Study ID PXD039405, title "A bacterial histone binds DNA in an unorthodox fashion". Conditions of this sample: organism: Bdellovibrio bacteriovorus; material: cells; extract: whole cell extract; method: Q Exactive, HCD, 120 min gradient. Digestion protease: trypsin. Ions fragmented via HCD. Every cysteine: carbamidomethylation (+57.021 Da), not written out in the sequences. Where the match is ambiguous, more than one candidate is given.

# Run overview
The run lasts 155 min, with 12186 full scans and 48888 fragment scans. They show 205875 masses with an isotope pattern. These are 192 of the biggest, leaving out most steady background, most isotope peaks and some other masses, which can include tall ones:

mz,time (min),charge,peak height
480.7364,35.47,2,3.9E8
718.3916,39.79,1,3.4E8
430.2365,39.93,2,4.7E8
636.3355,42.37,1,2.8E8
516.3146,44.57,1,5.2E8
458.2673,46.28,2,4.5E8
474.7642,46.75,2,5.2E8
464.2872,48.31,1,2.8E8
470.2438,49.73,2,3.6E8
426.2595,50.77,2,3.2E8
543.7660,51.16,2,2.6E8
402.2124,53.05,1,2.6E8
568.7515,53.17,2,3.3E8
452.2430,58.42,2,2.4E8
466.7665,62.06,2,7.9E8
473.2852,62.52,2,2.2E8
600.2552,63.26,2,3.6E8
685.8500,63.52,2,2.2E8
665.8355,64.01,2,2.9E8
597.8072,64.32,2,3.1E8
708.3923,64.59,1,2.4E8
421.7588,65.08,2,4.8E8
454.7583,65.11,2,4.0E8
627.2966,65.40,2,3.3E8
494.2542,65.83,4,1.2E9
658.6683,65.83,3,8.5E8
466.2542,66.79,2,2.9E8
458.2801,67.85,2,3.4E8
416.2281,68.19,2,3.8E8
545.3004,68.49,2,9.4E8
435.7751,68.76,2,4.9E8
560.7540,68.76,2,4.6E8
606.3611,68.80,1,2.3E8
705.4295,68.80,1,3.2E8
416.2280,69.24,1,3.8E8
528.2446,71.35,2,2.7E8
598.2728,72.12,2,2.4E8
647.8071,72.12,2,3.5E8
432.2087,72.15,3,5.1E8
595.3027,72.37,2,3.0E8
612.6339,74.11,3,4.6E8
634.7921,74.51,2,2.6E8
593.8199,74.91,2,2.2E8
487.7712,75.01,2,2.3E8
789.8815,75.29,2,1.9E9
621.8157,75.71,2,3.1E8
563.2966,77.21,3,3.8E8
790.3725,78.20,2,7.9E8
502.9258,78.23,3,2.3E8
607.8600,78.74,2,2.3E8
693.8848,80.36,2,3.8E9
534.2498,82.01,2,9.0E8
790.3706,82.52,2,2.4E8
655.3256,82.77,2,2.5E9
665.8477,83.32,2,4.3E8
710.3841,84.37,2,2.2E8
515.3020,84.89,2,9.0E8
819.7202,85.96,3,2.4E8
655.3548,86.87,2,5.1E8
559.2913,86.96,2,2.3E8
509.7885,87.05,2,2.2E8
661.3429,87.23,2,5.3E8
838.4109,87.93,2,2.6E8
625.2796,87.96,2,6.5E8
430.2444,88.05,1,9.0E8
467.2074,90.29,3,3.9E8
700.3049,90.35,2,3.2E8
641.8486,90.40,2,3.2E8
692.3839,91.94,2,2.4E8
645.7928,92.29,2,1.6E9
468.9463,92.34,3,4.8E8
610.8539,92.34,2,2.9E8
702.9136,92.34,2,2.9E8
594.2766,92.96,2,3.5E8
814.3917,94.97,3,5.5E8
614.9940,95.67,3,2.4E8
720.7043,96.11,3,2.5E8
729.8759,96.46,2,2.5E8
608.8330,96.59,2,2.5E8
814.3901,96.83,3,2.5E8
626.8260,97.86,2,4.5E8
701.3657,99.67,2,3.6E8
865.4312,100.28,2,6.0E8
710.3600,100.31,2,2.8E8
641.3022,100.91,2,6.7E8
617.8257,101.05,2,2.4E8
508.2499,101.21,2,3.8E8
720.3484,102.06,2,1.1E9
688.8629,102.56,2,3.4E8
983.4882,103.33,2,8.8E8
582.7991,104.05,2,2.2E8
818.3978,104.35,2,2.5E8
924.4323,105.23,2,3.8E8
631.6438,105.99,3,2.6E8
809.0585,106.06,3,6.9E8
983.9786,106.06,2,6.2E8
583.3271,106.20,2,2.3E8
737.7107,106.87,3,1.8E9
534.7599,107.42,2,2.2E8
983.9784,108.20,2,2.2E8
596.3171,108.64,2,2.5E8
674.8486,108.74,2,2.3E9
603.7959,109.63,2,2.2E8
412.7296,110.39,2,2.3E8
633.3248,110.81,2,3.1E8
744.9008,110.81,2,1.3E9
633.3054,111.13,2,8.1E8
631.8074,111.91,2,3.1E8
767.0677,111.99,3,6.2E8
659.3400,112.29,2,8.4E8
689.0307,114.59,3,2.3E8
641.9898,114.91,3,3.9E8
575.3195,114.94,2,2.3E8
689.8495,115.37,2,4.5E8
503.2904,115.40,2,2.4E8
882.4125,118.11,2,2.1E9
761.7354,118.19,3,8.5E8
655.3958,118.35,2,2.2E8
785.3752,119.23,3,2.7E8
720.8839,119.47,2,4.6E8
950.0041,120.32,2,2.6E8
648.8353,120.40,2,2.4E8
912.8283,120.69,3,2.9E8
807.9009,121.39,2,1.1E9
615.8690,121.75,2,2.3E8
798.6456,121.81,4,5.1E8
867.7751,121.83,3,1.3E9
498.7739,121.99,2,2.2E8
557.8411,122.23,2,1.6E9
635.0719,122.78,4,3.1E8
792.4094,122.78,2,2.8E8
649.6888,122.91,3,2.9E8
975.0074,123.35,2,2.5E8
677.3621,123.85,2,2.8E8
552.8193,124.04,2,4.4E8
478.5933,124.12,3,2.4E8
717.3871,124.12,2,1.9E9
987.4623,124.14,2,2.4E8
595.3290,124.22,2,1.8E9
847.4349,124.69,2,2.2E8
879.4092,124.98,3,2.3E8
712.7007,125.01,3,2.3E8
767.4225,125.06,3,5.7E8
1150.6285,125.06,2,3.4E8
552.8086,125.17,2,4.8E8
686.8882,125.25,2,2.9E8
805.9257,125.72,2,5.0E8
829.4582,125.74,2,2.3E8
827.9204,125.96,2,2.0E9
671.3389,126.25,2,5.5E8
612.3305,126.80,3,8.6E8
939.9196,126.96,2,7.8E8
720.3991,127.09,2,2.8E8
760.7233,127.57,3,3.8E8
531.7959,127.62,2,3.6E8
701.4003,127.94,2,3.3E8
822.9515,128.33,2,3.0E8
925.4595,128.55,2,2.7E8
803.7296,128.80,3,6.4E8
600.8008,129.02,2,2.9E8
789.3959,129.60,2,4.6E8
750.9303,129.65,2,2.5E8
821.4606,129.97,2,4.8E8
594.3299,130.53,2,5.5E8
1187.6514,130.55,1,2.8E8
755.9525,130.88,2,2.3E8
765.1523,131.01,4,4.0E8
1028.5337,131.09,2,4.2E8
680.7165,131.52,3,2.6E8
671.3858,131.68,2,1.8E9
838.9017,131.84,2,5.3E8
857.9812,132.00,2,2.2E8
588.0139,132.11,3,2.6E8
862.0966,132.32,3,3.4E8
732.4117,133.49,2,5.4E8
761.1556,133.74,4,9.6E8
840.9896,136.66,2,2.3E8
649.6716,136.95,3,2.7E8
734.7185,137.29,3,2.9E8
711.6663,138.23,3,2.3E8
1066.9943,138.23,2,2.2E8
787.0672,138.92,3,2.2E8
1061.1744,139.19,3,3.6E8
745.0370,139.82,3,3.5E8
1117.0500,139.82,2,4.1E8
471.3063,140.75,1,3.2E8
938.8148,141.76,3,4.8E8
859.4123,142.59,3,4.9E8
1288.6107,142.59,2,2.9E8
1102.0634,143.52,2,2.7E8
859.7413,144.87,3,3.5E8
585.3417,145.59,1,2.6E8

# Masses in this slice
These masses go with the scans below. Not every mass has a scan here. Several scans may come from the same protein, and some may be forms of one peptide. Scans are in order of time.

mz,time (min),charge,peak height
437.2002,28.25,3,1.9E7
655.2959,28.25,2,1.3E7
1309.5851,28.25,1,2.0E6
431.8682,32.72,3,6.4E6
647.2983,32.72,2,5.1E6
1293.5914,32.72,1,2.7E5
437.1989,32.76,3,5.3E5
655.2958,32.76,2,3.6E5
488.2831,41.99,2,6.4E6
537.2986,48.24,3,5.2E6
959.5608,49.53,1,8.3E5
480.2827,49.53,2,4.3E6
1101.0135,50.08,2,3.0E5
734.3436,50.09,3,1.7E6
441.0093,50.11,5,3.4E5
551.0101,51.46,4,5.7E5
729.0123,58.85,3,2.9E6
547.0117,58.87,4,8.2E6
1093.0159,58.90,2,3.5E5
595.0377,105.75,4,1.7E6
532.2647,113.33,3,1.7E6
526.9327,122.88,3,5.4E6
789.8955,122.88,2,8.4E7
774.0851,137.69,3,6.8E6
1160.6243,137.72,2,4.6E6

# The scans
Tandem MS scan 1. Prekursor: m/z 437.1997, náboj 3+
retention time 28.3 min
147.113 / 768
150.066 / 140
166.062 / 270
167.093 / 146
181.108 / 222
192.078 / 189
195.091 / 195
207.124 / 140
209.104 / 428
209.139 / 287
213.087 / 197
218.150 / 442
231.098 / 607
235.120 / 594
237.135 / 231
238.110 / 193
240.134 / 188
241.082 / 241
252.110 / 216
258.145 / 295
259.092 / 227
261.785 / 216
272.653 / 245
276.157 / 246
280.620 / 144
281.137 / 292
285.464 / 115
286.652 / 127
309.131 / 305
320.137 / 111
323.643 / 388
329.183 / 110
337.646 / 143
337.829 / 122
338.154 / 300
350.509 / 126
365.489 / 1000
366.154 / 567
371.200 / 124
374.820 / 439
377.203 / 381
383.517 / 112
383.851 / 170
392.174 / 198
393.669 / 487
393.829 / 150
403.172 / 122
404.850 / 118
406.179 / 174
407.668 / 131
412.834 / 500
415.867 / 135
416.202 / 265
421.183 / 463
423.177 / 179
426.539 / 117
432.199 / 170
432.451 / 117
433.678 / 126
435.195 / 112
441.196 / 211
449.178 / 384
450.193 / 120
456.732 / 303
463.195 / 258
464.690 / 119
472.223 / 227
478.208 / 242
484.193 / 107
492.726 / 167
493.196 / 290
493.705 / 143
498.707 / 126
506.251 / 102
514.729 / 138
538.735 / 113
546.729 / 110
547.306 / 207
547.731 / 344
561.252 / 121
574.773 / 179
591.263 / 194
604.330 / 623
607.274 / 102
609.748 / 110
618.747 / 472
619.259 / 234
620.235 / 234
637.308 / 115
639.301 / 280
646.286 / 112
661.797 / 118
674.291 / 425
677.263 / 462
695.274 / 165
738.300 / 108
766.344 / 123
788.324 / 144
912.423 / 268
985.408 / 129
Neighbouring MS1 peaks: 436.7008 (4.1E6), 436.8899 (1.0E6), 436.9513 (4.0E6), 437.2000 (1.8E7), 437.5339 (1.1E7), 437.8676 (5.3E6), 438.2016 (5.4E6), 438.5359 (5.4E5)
Interpretation: PHVTHM(ox)DEEAK
Est. probability: 50%
Assignments: 147.113 y1, 207.124 a2, 218.150 y2, 235.120 b2, 286.652 b5^2, 329.183 y3-18, 404.850 y10^3, 415.867 prec-64^3, 546.729 b9^2, 591.263 y5, 738.300 y6

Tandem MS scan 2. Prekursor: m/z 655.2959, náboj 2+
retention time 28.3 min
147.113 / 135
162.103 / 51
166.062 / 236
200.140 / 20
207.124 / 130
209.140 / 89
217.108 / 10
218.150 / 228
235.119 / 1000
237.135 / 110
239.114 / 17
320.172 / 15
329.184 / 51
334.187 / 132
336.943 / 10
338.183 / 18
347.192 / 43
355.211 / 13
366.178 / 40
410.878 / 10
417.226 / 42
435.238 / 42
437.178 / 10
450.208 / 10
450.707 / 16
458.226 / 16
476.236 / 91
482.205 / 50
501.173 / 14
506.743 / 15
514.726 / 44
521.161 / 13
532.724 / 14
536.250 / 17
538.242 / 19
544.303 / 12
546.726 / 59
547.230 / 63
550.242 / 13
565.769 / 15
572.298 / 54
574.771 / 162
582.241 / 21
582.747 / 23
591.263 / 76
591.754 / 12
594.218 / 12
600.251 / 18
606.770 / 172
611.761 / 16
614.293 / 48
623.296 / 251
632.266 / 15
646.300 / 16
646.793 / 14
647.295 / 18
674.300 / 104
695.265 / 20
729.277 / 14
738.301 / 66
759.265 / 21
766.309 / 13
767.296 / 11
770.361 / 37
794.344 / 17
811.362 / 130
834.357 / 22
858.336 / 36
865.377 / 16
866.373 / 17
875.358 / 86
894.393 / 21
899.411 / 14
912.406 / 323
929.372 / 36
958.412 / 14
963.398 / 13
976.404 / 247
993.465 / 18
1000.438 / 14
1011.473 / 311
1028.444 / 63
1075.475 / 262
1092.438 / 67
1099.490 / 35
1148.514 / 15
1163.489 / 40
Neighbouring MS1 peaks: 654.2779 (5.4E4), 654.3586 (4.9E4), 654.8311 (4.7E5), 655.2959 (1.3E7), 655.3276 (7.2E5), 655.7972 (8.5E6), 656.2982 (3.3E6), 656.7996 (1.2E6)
Interpretation: PHVTHM(ox)DEEAK
Est. probability: 99%
Assignments: 147.113 y1, 200.140 y2-18, 207.124 a2, 209.140 int. HV-28, 217.108 b2-18, 218.150 y2, 235.119 b2, 237.135 int. HV, 239.114 int. TH, 320.172 int. HVT-18, 329.184 y3-18, 334.187 b3, 338.183 int. HVT, 347.192 y3, 417.226 b4-18, 435.238 b4, 458.226 y4-18, 476.236 y4, 482.205 b8^2, 501.173 int. THM(ox)D, 538.242 y9^2, 544.303 a5, 546.726 b9^2, 547.230 b9^2+i, 572.298 b5, 574.771 y10-64^2, 582.241 b10^2, 582.747 b10^2+i, 591.263 y5, 606.770 y10^2, 623.296 prec-64^2, 674.300 y6-64, 738.301 y6, 770.361 b7-64, 811.362 y7-64, 834.357 b7, 858.336 y7-17, 875.358 y7, 912.406 y8-64, 963.398 b8, 976.404 y8, 1011.473 y9-64, 1028.444 b9-64, 1075.475 y9, 1092.438 b9, 1163.489 b10

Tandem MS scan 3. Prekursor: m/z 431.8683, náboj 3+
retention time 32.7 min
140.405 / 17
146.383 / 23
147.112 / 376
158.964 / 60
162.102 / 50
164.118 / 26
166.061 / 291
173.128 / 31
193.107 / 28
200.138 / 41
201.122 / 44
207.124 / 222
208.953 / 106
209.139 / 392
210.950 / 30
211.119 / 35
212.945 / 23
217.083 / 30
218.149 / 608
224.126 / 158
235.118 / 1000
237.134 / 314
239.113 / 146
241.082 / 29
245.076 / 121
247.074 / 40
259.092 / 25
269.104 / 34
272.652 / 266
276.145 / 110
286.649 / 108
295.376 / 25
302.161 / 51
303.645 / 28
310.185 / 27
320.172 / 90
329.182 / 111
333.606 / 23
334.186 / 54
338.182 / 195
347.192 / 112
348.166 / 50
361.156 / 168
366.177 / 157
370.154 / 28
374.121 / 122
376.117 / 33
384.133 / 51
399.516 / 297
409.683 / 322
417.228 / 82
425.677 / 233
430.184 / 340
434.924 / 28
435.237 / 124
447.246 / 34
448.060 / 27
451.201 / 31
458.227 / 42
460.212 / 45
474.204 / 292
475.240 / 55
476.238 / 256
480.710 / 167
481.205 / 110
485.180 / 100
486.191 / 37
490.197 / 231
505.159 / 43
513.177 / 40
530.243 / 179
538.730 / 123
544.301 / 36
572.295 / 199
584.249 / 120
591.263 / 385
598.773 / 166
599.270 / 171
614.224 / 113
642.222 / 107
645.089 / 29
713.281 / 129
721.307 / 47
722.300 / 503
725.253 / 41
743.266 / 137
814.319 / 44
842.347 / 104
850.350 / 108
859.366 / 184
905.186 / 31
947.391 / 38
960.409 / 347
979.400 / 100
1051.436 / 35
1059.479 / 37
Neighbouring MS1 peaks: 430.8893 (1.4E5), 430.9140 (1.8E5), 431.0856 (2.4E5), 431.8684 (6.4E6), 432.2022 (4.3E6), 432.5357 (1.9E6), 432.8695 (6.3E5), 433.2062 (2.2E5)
Relative to scan 2, the neutral mass is about 15.99 Da lighter. The peaks in common include scan 2's b3, b4, b5, y1, y2, y3, y4 and y5. Moved by the same mass, divided by the ion's charge: that scan's b8 to 947.391, b8^2 to 474.204, b9^2 to 538.730, y6 to 722.300, y7 to 859.366.
Interpretation: PHVTHMDEEAK
Est. probability: 99%
Assignments: 147.112 y1, 200.138 y2-18, 201.122 y2-17, 207.124 a2, 209.139 int. HV-28, 211.119 int. TH-28, 217.083 int. DE-28, 218.149 y2, 235.118 b2, 237.134 int. HV, 239.113 int. TH, 241.082 int. EE-18, 245.076 int. DE, 247.074 int. MD, 259.092 int. EE, 269.104 int. HM, 286.649 b5^2, 320.172 int. HVT-18, 329.182 y3-18, 334.186 b3, 338.182 int. HVT, 347.192 y3, 370.154 int. THM, 374.121 int. DEE, 376.117 int. MDE, 384.133 int. HMD, 399.516 y10^3, 409.683 b7^2, 417.228 b4-18, 430.184 y7^2, 435.237 b4, 458.227 y4-18, 474.204 b8^2, 475.240 int. HVTH, 476.238 y4, 480.710 y8^2, 485.180 int. THMD, 505.159 int. MDEE, 513.177 int. HMDE, 530.243 y9^2, 538.730 b9^2, 544.301 a5, 572.295 b5, 591.263 y5, 598.773 y10^2, 599.270 y10^2+i, 722.300 y6, 842.347 y7-17, 859.366 y7, 947.391 b8, 960.409 y8, 1059.479 y9

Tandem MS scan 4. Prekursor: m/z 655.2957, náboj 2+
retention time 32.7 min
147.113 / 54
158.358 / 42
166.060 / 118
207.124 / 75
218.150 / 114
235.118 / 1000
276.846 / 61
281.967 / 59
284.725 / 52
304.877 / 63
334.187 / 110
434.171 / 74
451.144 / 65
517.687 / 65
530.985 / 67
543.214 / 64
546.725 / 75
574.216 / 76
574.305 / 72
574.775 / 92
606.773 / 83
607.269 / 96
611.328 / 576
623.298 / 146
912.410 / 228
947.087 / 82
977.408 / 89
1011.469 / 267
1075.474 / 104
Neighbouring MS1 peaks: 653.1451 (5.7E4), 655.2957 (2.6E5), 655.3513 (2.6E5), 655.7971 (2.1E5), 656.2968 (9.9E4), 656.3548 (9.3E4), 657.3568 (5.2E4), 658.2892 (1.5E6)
The same precursor as scan 2, but 4 min later. The peaks in common include scan 2's b2, b3, b9^2, y1, y2, y9 and y10^2.
Interpretation: PHVTHM(ox)DEEAK
Est. probability: 98%
Assignments: 147.113 y1, 207.124 a2, 218.150 y2, 235.118 b2, 334.187 b3, 546.725 b9^2, 606.773 y10^2, 607.269 y10^2+i, 623.298 prec-64^2, 912.410 y8-64, 1011.469 y9-64, 1075.474 y9

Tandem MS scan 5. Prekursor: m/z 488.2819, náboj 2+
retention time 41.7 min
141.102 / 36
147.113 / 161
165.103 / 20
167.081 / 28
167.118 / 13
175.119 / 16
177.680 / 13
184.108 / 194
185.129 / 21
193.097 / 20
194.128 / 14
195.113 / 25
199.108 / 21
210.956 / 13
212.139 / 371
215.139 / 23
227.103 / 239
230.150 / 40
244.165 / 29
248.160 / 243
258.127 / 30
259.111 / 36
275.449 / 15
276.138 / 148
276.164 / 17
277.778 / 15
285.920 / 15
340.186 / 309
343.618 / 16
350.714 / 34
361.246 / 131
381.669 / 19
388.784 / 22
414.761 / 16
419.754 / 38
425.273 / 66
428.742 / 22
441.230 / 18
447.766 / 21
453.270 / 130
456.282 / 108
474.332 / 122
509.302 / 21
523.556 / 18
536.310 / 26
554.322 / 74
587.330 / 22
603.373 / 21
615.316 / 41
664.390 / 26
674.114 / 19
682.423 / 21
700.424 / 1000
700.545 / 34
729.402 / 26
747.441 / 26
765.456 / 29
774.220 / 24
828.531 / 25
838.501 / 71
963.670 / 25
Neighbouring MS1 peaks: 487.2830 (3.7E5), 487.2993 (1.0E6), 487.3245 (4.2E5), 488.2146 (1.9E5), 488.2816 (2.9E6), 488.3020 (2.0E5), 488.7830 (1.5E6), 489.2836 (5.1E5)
Interpretation: M(ox)KPEILTK
Est. probability: 99%
Assignments: 147.113 y1, 199.108 int. PE-28, 212.139 b2-64, 215.139 int. LT, 227.103 int. PE, 230.150 y2-18, 248.160 y2, 258.127 b2-18, 259.111 b2-17, 276.138 b2, 340.186 int. PEI, 350.714 y6^2, 361.246 y3, 414.761 y7^2, 453.270 int. PEIL, 456.282 prec-64^2, 474.332 y4, 554.322 int. PEILT, 603.373 y5, 615.316 b5, 682.423 y6-18, 700.424 y6, 765.456 b7-64, 828.531 y7

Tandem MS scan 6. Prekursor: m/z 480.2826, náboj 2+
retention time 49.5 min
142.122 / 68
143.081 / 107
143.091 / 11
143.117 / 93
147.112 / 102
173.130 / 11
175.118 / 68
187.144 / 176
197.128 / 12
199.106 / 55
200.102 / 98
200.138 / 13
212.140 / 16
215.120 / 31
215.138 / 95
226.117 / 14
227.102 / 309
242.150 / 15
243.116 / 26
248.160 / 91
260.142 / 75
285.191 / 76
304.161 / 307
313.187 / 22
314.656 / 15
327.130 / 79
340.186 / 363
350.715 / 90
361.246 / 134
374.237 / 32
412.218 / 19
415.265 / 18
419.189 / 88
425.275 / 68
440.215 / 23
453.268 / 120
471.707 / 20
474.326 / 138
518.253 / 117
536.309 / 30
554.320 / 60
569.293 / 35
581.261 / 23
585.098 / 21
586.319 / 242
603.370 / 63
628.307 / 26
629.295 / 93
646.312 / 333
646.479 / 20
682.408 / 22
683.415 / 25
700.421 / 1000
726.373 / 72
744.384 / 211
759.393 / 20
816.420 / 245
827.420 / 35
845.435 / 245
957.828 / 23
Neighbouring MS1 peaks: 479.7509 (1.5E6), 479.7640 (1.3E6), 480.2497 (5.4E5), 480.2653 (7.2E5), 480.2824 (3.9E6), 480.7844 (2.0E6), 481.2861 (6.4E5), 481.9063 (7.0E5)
Compared with scan 5, the neutral mass is about 16.00 Da lighter. Shared peaks include that scan's y1, y2, y3, y4, y5, y6 and y6^2. Moved by the same mass: that scan's b2 to 260.142.
Interpretation: MKPEILTK
Est. probability: 99%
Assignments: 147.112 y1, 243.116 b2-17, 248.160 y2, 260.142 b2, 340.186 int. PEI, 350.715 y6^2, 361.246 y3, 453.268 int. PEIL, 474.326 y4, 554.320 int. PEILT, 603.370 y5, 682.408 y6-18, 700.421 y6
Further peaks fit a co-eluting peptide: AAGIQVDER [z=2] - 143.081 b2, 175.118 y1, 200.102 b3, 304.161 y2, 313.187 b4, 419.189 y3, 518.253 y4, 646.312 y5, 759.393 y6, 816.420 y7

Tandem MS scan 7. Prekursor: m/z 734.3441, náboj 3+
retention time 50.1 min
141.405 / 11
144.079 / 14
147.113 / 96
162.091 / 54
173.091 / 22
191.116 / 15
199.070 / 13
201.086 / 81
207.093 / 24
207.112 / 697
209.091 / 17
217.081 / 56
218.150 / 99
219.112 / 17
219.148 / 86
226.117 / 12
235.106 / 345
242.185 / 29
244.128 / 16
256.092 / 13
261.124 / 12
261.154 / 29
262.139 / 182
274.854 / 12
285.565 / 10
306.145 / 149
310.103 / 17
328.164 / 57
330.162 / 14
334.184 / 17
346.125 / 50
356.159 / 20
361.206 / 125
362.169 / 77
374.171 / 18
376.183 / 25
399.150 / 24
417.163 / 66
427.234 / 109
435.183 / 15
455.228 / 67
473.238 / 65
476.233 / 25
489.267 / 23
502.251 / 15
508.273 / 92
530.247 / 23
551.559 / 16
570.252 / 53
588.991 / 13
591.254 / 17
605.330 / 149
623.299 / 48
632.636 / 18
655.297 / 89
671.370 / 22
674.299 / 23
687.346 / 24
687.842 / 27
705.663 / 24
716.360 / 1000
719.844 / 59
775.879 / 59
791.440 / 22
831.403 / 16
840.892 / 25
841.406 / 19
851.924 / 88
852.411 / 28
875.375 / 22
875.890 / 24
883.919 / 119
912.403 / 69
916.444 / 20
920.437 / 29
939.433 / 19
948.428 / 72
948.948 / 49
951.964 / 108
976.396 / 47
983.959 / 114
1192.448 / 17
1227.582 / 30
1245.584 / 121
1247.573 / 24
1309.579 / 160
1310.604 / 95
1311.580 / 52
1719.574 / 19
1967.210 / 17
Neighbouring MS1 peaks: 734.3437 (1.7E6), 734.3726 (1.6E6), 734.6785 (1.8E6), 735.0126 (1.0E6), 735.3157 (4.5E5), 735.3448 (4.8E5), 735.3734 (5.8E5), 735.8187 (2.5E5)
Compared with scan 2, the neutral mass is about 891.43 Da heavier. The peaks in common include scan 2's y1, y2, y4, y5 and y8. Shifted by that mass, divided by the ion's charge: that scan's y9^2 to 983.959 (y17^2 here).
Interpretation: SFAESEIKPHVTHM(ox)DEEAK
Est. probability: 99%
Assignments: 147.113 y1, 207.112 a2, 218.150 y2, 235.106 b2, 306.145 b3, 330.162 y3-17, 334.184 int. PHV, 346.125 int. ESE, 435.183 b4, 476.233 y4, 591.254 y5, 655.297 y11^2, 674.299 y6-64, 775.879 y13^2, 831.403 y14-18^2, 851.924 y15-64^2, 883.919 y15^2, 912.403 y8-64, 916.444 y16-64^2, 939.433 y16-18^2, 948.428 y16^2, 951.964 y17-64^2, 976.396 y8, 983.959 y17^2, 1245.584 y11-64, 1309.579 y11

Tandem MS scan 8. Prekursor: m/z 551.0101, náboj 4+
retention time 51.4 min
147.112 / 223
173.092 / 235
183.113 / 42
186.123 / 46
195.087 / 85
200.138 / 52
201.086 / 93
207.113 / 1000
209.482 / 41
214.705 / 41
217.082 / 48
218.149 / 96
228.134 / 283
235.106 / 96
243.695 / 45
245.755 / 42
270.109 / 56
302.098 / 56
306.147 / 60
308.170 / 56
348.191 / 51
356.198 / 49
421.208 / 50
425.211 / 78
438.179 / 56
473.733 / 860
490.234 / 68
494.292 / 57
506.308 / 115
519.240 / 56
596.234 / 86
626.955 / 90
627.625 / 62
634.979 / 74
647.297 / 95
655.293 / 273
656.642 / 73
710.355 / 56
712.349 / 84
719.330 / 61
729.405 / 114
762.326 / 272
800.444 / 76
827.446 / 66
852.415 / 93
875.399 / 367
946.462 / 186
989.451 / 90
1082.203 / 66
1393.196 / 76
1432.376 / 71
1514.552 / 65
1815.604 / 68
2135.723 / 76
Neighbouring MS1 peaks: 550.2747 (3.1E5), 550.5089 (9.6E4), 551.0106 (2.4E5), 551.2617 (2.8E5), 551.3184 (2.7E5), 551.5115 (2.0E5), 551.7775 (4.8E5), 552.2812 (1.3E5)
The same neutral mass as scan 7, in a different charge state. Shared peaks include scan 7's b2, b3, y1, y2 and y11^2.
Interpretation: SFAESEIKPHVTHM(ox)DEEAK
Est. probability: 90%
Assignments: 147.112 y1, 200.138 y2-18, 207.113 a2, 218.149 y2, 235.106 b2, 306.147 b3, 438.179 y7^2, 655.293 y11^2, 719.330 y12^2, 875.399 b8-17

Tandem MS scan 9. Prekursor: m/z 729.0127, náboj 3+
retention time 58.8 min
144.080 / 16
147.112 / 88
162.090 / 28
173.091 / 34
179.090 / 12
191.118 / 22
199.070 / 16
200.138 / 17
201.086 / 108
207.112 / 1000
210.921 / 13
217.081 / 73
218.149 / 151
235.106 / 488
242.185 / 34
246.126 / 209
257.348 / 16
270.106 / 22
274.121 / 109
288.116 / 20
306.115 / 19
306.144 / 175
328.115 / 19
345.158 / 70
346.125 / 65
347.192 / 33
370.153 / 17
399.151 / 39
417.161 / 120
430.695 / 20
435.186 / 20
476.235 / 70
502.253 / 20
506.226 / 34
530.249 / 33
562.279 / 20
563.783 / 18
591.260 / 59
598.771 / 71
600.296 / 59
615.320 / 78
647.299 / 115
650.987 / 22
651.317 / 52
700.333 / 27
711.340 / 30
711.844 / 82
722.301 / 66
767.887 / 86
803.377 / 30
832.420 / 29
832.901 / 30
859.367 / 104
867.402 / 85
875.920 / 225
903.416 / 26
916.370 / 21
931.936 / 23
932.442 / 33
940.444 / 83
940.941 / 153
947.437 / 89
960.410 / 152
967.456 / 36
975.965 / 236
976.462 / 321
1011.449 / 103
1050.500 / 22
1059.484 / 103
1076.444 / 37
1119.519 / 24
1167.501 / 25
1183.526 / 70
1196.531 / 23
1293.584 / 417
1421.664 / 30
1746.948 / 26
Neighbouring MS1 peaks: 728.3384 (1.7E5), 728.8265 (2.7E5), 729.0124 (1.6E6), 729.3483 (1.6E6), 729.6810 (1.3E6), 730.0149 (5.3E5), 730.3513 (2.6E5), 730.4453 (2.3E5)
Against scan 7, this peptide measures about 15.99 Da lighter. The peaks in common include that scan's b2, b3, b4, y1, y2, y4 and y5. Shifted by that mass, divided by the ion's charge: that scan's y8 to 960.410, y11 to 1293.584, y11^2 to 647.299, y13^2 to 767.887, y15^2 to 875.920.
Interpretation: SFAESEIKPHVTHMDEEAK
Est. probability: 99%
Assignments: 147.112 y1, 173.091 int. AE-28, 199.070 int. ES-18, 200.138 y2-18, 201.086 int. AE, 207.112 a2, 217.081 int. ES, 218.149 y2, 235.106 b2, 242.185 int. IK, 270.106 int. AES-18, 288.116 int. AES, 306.144 b3, 328.115 int. ESE-18, 346.125 int. ESE, 347.192 y3, 370.153 int. THM, 417.161 int. AESE, 435.186 b4, 476.235 y4, 530.249 y9^2, 563.783 b10^2, 591.260 y5, 598.771 y10^2, 647.299 y11^2, 711.340 y12^2, 722.301 y6, 767.887 y13^2, 832.420 y14^2, 859.367 y7, 867.402 y15-17^2, 875.920 y15^2, 931.936 y16-17^2, 932.442 y16-17^2+i, 940.444 y16^2, 940.941 y16^2+i, 960.410 y8, 967.456 y17-17^2, 975.965 y17^2, 976.462 y17^2+i, 1011.449 b18-17^2, 1059.484 y9, 1196.531 y10, 1293.584 y11, 1421.664 y12

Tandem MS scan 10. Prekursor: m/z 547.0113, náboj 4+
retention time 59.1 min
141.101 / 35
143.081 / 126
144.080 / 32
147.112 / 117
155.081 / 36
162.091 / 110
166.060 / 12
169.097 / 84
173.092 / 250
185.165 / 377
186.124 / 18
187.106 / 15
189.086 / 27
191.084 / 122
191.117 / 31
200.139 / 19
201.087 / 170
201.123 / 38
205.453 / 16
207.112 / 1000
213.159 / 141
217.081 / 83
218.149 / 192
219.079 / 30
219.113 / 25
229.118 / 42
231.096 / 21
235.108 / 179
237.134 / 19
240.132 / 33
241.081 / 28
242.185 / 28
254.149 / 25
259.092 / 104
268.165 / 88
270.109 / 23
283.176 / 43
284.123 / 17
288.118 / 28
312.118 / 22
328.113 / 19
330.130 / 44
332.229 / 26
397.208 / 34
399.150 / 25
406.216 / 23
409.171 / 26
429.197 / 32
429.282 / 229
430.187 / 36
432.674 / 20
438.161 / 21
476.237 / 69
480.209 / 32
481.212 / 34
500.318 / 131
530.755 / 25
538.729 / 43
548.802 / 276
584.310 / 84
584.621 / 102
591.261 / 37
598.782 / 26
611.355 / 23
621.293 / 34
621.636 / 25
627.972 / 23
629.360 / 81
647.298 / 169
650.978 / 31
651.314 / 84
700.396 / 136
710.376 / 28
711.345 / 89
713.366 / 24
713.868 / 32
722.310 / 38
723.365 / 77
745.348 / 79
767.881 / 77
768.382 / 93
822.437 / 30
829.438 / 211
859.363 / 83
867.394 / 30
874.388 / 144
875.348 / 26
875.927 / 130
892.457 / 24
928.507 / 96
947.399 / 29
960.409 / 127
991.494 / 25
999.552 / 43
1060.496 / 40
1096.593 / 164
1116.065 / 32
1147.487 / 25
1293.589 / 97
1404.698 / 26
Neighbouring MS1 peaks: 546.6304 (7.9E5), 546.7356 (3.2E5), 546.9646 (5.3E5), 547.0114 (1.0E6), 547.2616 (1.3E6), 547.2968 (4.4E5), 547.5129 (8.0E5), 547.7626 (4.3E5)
The same neutral mass as scan 9, in a different charge state and at about the same time. Shared peaks include that scan's y7, y8, y10^2, y11, y11^2, y12^2, y13^2 and y15^2.
Interpretation: SFAESEIKPHVTHMDEEAK
Est. probability: 99%
Assignments: 147.112 y1, 200.139 y2-18, 201.123 y2-17, 207.112 a2, 218.149 y2, 235.108 b2, 270.109 int. AES-18, 288.118 int. AES, 312.118 int. EEA-18, 330.130 int. EEA, 430.187 y7^2, 476.237 y4, 591.261 y5, 598.782 y10^2, 647.298 y11^2, 650.978 y17^3, 711.345 y12^2, 722.310 y6, 723.365 b13-18^2, 767.881 y13^2, 768.382 y13^2+i, 859.363 y7, 875.927 y15^2, 960.409 y8, 1293.589 y11

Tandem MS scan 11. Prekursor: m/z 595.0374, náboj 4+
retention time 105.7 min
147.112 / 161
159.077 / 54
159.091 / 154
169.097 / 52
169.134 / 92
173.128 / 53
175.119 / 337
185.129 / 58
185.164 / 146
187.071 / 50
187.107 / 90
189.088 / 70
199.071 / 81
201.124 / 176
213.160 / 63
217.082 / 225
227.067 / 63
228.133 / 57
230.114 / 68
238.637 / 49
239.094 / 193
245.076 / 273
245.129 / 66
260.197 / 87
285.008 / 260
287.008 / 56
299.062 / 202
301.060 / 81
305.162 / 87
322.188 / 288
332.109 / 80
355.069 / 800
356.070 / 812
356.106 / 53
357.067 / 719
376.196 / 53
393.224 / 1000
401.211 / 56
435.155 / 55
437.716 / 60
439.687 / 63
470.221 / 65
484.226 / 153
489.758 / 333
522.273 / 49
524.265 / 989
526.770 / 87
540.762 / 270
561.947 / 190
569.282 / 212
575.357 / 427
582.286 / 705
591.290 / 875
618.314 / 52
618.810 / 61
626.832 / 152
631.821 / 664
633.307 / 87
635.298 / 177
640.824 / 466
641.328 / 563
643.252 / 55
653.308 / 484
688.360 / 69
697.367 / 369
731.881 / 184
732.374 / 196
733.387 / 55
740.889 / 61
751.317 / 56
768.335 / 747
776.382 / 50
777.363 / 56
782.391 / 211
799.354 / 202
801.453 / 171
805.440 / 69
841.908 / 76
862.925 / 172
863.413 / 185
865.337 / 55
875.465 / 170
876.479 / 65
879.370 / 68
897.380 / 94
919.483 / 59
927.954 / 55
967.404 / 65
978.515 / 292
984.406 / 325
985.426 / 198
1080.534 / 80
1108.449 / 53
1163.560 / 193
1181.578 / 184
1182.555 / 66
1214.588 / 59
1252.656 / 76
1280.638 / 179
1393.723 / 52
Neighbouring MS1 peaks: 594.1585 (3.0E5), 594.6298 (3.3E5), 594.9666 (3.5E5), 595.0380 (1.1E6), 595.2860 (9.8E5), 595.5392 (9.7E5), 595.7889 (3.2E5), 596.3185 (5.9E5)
Interpretation: SDMTHARPALTVLSEDEMAFR
Est. probability: 99%
Assignments: 169.097 int. PA, 173.128 int. TV-28, 175.119 y1, 185.129 int. AL, 185.164 int. VL-28, 189.088 int. SE-28, 199.071 int. SE-18, 201.124 int. TV, 213.160 int. VL, 217.082 int. SE, 227.067 int. ED-18, 245.076 int. ED, 305.162 y2-17, 322.188 y2, 332.109 int. SED, 376.196 y3-17, 393.224 y3, 435.155 b4, 484.226 b9^2, 524.265 y4, 540.762 b10^2, 582.286 b11-18^2, 591.290 b11^2, 631.821 b12-18^2, 635.298 y5-18, 640.824 b12^2, 641.328 b12^2+i, 643.252 b6, 653.308 y5, 688.360 b13-18^2, 697.367 b13^2, 731.881 b14-18^2, 732.374 b14-17^2, 740.889 b14^2, 751.317 y6-17, 768.335 y6, 799.354 b7, 862.925 b16^2, 879.370 b8-17, 897.380 y7, 984.406 y8, 1080.534 b10, 1163.560 b11-18, 1181.578 b11, 1280.638 b12, 1393.723 b13

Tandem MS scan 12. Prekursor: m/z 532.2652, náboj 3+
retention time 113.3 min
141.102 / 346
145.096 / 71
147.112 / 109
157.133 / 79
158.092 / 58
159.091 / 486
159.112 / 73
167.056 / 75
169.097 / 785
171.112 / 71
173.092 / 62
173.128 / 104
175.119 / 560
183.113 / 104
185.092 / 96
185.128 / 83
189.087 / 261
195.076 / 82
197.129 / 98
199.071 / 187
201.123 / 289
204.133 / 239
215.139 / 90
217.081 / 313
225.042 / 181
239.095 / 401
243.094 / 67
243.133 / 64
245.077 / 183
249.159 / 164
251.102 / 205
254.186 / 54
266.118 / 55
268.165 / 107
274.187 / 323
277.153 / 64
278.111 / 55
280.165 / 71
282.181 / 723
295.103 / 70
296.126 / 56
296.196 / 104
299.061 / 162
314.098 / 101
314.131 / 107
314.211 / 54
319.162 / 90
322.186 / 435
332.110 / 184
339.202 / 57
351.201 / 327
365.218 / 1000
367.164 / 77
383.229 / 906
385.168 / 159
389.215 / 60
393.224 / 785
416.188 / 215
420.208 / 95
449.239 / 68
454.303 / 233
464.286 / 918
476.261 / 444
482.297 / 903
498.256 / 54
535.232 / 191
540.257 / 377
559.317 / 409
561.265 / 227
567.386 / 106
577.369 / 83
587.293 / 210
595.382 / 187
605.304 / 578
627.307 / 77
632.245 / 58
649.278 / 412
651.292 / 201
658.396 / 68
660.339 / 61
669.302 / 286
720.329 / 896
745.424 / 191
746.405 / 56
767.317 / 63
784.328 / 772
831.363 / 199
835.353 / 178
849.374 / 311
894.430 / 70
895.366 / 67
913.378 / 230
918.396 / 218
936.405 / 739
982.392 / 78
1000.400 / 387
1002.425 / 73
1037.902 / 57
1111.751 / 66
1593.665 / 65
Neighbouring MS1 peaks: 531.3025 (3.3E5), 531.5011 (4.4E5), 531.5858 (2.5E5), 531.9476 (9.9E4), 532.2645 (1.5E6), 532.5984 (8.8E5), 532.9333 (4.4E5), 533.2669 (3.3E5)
Relative to scan 11, the neutral mass is about 782.35 Da lighter. Shared peaks include that scan's y1, y2 and y3.
Interpretation: PALTVLSEDEM(ox)AFR
Est. probability: 99%
Assignments: 141.102 a2, 157.133 int. AL-28, 158.092 y1-17, 169.097 b2, 173.128 int. TV-28, 175.119 y1, 183.113 int. TV-18, 185.128 int. AL, 189.087 int. SE-28, 197.129 int. LT-18, 199.071 int. SE-18, 201.123 int. TV, 215.139 int. LT, 217.081 int. SE, 245.077 int. ED, 254.186 a3, 282.181 b3, 314.098 int. SED-18, 322.186 y2, 332.110 int. SED, 365.218 b4-18, 383.229 b4, 393.224 y3, 454.303 a5, 464.286 b5-18, 476.261 y4-64, 482.297 b5, 540.257 y4, 567.386 a6, 577.369 b6-18, 595.382 b6, 605.304 y5-64, 651.292 y5-18, 669.302 y5, 720.329 y6-64, 784.328 y6, 849.374 y7-64, 895.366 y7-18, 913.378 y7, 936.405 y8-64, 982.392 y8-18, 1000.400 y8

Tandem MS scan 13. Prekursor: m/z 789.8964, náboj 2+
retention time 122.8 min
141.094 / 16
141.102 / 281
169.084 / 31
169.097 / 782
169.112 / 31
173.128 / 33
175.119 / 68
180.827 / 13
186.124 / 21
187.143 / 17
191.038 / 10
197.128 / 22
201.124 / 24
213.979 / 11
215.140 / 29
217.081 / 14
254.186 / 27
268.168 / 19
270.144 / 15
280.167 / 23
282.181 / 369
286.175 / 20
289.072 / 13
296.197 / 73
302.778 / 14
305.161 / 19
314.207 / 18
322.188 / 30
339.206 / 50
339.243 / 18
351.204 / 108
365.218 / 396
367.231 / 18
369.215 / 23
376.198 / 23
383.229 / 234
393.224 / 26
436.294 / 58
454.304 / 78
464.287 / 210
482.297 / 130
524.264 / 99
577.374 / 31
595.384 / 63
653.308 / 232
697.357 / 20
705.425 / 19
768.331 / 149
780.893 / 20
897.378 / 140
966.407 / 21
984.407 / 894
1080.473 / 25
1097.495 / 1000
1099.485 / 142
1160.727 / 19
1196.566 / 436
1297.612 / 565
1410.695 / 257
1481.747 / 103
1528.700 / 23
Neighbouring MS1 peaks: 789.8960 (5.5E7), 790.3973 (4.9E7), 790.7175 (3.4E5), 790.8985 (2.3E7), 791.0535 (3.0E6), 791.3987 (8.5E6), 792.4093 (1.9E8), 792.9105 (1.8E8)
Compared with scan 12, this peptide measures about 16.00 Da lighter. Shared peaks include that scan's b2, b3, b4, b5, b6, y1, y2 and y3. Shifted by that mass: scan 12's y4 to 524.264, y5 to 653.308, y6 to 768.331, y7 to 897.378, y8 to 984.407.
Interpretation: PALTVLSEDEMAFR
Est. probability: 99%
Assignments: 141.102 a2, 169.097 b2, 173.128 int. TV-28, 175.119 y1, 187.143 int. LT-28, 197.128 int. LT-18, 201.124 int. TV, 215.140 int. LT, 217.081 int. SE, 254.186 a3, 268.168 int. ALT-18, 282.181 b3, 286.175 int. ALT, 296.197 int. LTV-18, 305.161 y2-17, 314.207 int. LTV, 322.188 y2, 365.218 b4-18, 376.198 y3-17, 383.229 b4, 393.224 y3, 454.304 a5, 464.287 b5-18, 482.297 b5, 524.264 y4, 577.374 b6-18, 595.384 b6, 653.308 y5, 768.331 y6, 780.893 prec-18^2, 897.378 y7, 966.407 y8-18, 984.407 y8, 1080.473 y9-17, 1097.495 y9, 1196.566 y10, 1297.612 y11, 1410.695 y12, 1481.747 y13

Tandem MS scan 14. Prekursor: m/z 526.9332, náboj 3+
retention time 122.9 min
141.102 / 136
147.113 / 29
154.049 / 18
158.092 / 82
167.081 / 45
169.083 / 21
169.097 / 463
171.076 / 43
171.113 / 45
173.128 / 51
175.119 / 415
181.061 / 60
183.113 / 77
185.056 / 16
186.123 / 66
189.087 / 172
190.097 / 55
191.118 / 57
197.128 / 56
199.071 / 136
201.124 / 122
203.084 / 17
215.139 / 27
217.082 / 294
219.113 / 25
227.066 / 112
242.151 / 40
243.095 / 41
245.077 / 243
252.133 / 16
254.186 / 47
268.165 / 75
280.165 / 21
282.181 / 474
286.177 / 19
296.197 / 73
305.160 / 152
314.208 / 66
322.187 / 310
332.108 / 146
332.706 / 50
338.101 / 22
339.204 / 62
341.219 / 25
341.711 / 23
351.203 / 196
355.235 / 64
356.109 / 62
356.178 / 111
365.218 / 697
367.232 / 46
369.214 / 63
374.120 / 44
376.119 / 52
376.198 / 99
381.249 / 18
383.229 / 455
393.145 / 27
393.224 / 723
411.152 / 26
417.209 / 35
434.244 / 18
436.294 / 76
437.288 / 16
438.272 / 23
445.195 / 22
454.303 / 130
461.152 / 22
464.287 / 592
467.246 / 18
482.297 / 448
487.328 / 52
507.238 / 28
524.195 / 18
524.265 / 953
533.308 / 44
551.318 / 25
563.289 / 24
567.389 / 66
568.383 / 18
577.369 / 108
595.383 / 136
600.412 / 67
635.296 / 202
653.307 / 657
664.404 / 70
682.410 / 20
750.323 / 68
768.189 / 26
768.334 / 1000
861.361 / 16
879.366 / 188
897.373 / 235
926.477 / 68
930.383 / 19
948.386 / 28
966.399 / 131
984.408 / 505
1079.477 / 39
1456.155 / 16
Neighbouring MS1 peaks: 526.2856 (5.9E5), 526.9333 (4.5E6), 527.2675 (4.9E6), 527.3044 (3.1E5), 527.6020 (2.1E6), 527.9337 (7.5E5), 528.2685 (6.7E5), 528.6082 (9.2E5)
Same neutral mass as scan 13, at another charge and at about the same time. The peaks in common include scan 13's y1, y2, y3, y4, y5, y6, y7 and y8.
Interpretation: PALTVLSEDEMAFR
Est. probability: 99%
Assignments: 141.102 a2, 158.092 y1-17, 169.097 b2, 173.128 int. TV-28, 175.119 y1, 183.113 int. TV-18, 189.087 int. SE-28, 191.118 int. AF-28, 197.128 int. LT-18, 199.071 int. SE-18, 201.124 int. TV, 203.084 int. MA, 215.139 int. LT, 217.082 int. SE, 219.113 int. AF, 227.066 int. ED-18, 245.077 int. ED, 254.186 a3, 268.165 int. ALT-18, 282.181 b3, 286.177 int. ALT, 296.197 int. LTV-18, 305.160 y2-17, 314.208 int. LTV, 322.187 y2, 332.108 int. SED, 355.235 a4, 356.109 int. EDE-18, 365.218 b4-18, 374.120 int. EDE, 376.119 int. DEM, 376.198 y3-17, 383.229 b4, 393.224 y3, 445.195 int. LSED, 454.303 a5, 461.152 int. SEDE, 464.287 b5-18, 482.297 b5, 507.238 y4-17, 524.265 y4, 567.389 a6, 577.369 b6-18, 595.383 b6, 635.296 y5-18, 653.307 y5, 664.404 b7-18, 682.410 b7, 750.323 y6-18, 768.334 y6, 879.366 y7-18, 897.373 y7, 926.477 b9, 966.399 y8-18, 984.408 y8, 1079.477 y9-18

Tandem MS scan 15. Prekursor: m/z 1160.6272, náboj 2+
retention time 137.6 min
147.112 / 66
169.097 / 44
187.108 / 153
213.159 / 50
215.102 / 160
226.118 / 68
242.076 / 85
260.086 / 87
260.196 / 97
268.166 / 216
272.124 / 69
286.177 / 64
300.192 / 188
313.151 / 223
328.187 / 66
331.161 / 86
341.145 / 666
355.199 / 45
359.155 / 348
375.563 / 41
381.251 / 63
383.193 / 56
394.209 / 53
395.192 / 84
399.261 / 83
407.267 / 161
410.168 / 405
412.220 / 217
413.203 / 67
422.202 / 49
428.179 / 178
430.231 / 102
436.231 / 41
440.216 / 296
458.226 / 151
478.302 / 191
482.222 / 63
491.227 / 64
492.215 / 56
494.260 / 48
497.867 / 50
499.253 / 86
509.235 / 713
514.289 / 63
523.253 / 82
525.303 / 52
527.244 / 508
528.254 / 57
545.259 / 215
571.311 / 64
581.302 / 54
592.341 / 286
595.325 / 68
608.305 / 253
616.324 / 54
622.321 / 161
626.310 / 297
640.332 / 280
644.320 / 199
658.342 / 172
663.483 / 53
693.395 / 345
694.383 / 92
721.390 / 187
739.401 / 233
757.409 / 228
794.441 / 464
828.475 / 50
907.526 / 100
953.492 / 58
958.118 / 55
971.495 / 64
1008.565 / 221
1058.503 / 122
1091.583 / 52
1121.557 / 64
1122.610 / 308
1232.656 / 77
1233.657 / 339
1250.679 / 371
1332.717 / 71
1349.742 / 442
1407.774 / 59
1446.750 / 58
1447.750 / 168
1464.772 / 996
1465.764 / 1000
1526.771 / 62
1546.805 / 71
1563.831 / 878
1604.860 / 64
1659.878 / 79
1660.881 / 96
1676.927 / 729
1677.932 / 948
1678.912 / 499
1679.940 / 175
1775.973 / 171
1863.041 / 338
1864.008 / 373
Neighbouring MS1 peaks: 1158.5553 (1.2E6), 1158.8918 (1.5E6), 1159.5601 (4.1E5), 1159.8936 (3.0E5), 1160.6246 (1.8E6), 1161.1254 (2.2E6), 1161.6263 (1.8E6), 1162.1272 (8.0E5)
Interpretation: VDGSVSVLVDVQNTLTTNAFLK
Est. probability: 99%
Assignments: 147.112 y1, 187.108 a2, 213.159 int. VL, 215.102 b2, 242.076 int. DGS-18, 260.086 int. DGS, 260.196 y2, 268.166 int. VSV-18, 272.124 b3, 286.177 int. VSV, 300.192 int. SVL, 328.187 int. LVD, 331.161 a4, 341.145 b4-18, 359.155 b4, 399.261 int. VSVL, 407.267 y3, 430.231 a5, 440.216 b5-18, 458.226 b5, 478.302 y4, 527.244 b6-18, 545.259 b6, 592.341 y5, 626.310 b7-18, 644.320 b7, 693.395 y6, 739.401 b8-18, 757.409 b8, 794.441 y7, 907.526 y8, 953.492 b10-18, 971.495 b10, 1008.565 y9, 1122.610 y10, 1232.656 y11-18, 1233.657 y11-17, 1250.679 y11, 1332.717 y12-17, 1349.742 y12, 1446.750 y13-18, 1447.750 y13-17, 1464.772 y13, 1465.764 y13+i, 1546.805 y14-17, 1563.831 y14, 1659.878 y15-17, 1660.881 y15-17+i, 1676.927 y15, 1677.932 y15+i, 1775.973 y16, 1863.041 y17

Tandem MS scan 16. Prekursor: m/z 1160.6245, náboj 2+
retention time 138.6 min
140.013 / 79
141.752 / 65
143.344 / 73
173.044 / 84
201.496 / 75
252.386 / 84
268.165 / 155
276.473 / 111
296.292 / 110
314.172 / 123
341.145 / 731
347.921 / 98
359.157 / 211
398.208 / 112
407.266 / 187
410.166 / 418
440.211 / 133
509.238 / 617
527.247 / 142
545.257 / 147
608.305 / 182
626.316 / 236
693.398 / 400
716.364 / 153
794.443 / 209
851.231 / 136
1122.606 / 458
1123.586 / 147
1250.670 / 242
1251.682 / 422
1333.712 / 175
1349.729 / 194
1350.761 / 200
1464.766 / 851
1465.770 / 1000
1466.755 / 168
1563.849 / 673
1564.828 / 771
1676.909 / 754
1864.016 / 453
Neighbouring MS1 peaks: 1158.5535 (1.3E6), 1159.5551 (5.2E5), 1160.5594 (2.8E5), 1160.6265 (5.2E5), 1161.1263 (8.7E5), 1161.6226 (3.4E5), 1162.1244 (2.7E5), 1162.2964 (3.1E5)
Same precursor as scan 15. Recurring here: that scan's y6, y7, y10, y11, y12, y13, y14 and y15.
Interpretation: VDGSVSVLVDVQNTLTTNAFLK
Est. probability: 99%
Assignments: 314.172 int. VDV, 341.145 b4-18, 359.157 b4, 407.266 y3, 440.211 b5-18, 527.247 b6-18, 545.257 b6, 626.316 b7-18, 693.398 y6, 794.443 y7, 1122.606 y10, 1250.670 y11, 1349.729 y12, 1464.766 y13, 1465.770 y13+i, 1563.849 y14, 1676.909 y15

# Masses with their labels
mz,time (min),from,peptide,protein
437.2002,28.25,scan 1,PHVTHM(ox)DEEAK (only a guess),"Short/branched chain specific acyl-CoA dehydrogenase, mitochondrial (Q6MLN4), if the peptide is right"
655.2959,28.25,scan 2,PHVTHM(ox)DEEAK,"Short/branched chain specific acyl-CoA dehydrogenase, mitochondrial (Q6MLN4)"
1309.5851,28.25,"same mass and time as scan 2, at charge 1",PHVTHM(ox)DEEAK,"Short/branched chain specific acyl-CoA dehydrogenase, mitochondrial (Q6MLN4)"
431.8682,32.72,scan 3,PHVTHMDEEAK,"Short/branched chain specific acyl-CoA dehydrogenase, mitochondrial (Q6MLN4)"
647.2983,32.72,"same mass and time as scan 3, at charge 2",PHVTHMDEEAK,"Short/branched chain specific acyl-CoA dehydrogenase, mitochondrial (Q6MLN4)"
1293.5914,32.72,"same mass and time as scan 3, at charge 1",PHVTHMDEEAK,"Short/branched chain specific acyl-CoA dehydrogenase, mitochondrial (Q6MLN4)"
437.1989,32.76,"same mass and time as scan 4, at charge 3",PHVTHM(ox)DEEAK,"Short/branched chain specific acyl-CoA dehydrogenase, mitochondrial (Q6MLN4)"
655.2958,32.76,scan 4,PHVTHM(ox)DEEAK,"Short/branched chain specific acyl-CoA dehydrogenase, mitochondrial (Q6MLN4)"
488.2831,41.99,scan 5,M(ox)KPEILTK,"Short/branched chain specific acyl-CoA dehydrogenase, mitochondrial (Q6MLN4)"
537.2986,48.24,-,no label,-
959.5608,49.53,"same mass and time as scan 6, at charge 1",MKPEILTK,"Short/branched chain specific acyl-CoA dehydrogenase, mitochondrial (Q6MLN4)"
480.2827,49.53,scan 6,MKPEILTK,"Short/branched chain specific acyl-CoA dehydrogenase, mitochondrial (Q6MLN4)"
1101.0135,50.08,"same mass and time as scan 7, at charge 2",SFAESEIKPHVTHM(ox)DEEAK,"Short/branched chain specific acyl-CoA dehydrogenase, mitochondrial (Q6MLN4)"
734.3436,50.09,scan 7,SFAESEIKPHVTHM(ox)DEEAK,"Short/branched chain specific acyl-CoA dehydrogenase, mitochondrial (Q6MLN4)"
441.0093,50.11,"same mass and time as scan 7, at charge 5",SFAESEIKPHVTHM(ox)DEEAK,"Short/branched chain specific acyl-CoA dehydrogenase, mitochondrial (Q6MLN4)"
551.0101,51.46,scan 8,SFAESEIKPHVTHM(ox)DEEAK,"Short/branched chain specific acyl-CoA dehydrogenase, mitochondrial (Q6MLN4)"
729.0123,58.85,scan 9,SFAESEIKPHVTHMDEEAK,"Short/branched chain specific acyl-CoA dehydrogenase, mitochondrial (Q6MLN4)"
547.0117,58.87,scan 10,SFAESEIKPHVTHMDEEAK,"Short/branched chain specific acyl-CoA dehydrogenase, mitochondrial (Q6MLN4)"
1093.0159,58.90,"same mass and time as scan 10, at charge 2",SFAESEIKPHVTHMDEEAK,"Short/branched chain specific acyl-CoA dehydrogenase, mitochondrial (Q6MLN4)"
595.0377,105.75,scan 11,SDMTHARPALTVLSEDEMAFR,"Short/branched chain specific acyl-CoA dehydrogenase, mitochondrial (Q6MLN4)"
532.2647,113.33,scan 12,PALTVLSEDEM(ox)AFR,"Short/branched chain specific acyl-CoA dehydrogenase, mitochondrial (Q6MLN4)"
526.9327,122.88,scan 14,PALTVLSEDEMAFR,"Short/branched chain specific acyl-CoA dehydrogenase, mitochondrial (Q6MLN4)"
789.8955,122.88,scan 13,PALTVLSEDEMAFR,"Short/branched chain specific acyl-CoA dehydrogenase, mitochondrial (Q6MLN4)"
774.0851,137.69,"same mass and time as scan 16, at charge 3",VDGSVSVLVDVQNTLTTNAFLK,"Short/branched chain specific acyl-CoA dehydrogenase, mitochondrial (Q6MLN4)"
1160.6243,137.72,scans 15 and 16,VDGSVSVLVDVQNTLTTNAFLK,"Short/branched chain specific acyl-CoA dehydrogenase, mitochondrial (Q6MLN4)"

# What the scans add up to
- Scans 2, 3, 4, 5, 6, 7, 8, 9, 10, 11, 12, 13, 14, 15 and 16: 6 peptides of Short/branched chain specific acyl-CoA dehydrogenase, mitochondrial (Bd1973, Q6MLN4). These scans cover residues 2-22, 27-53 and 88-109 of its 388 residues. Scan 1 may belong here too.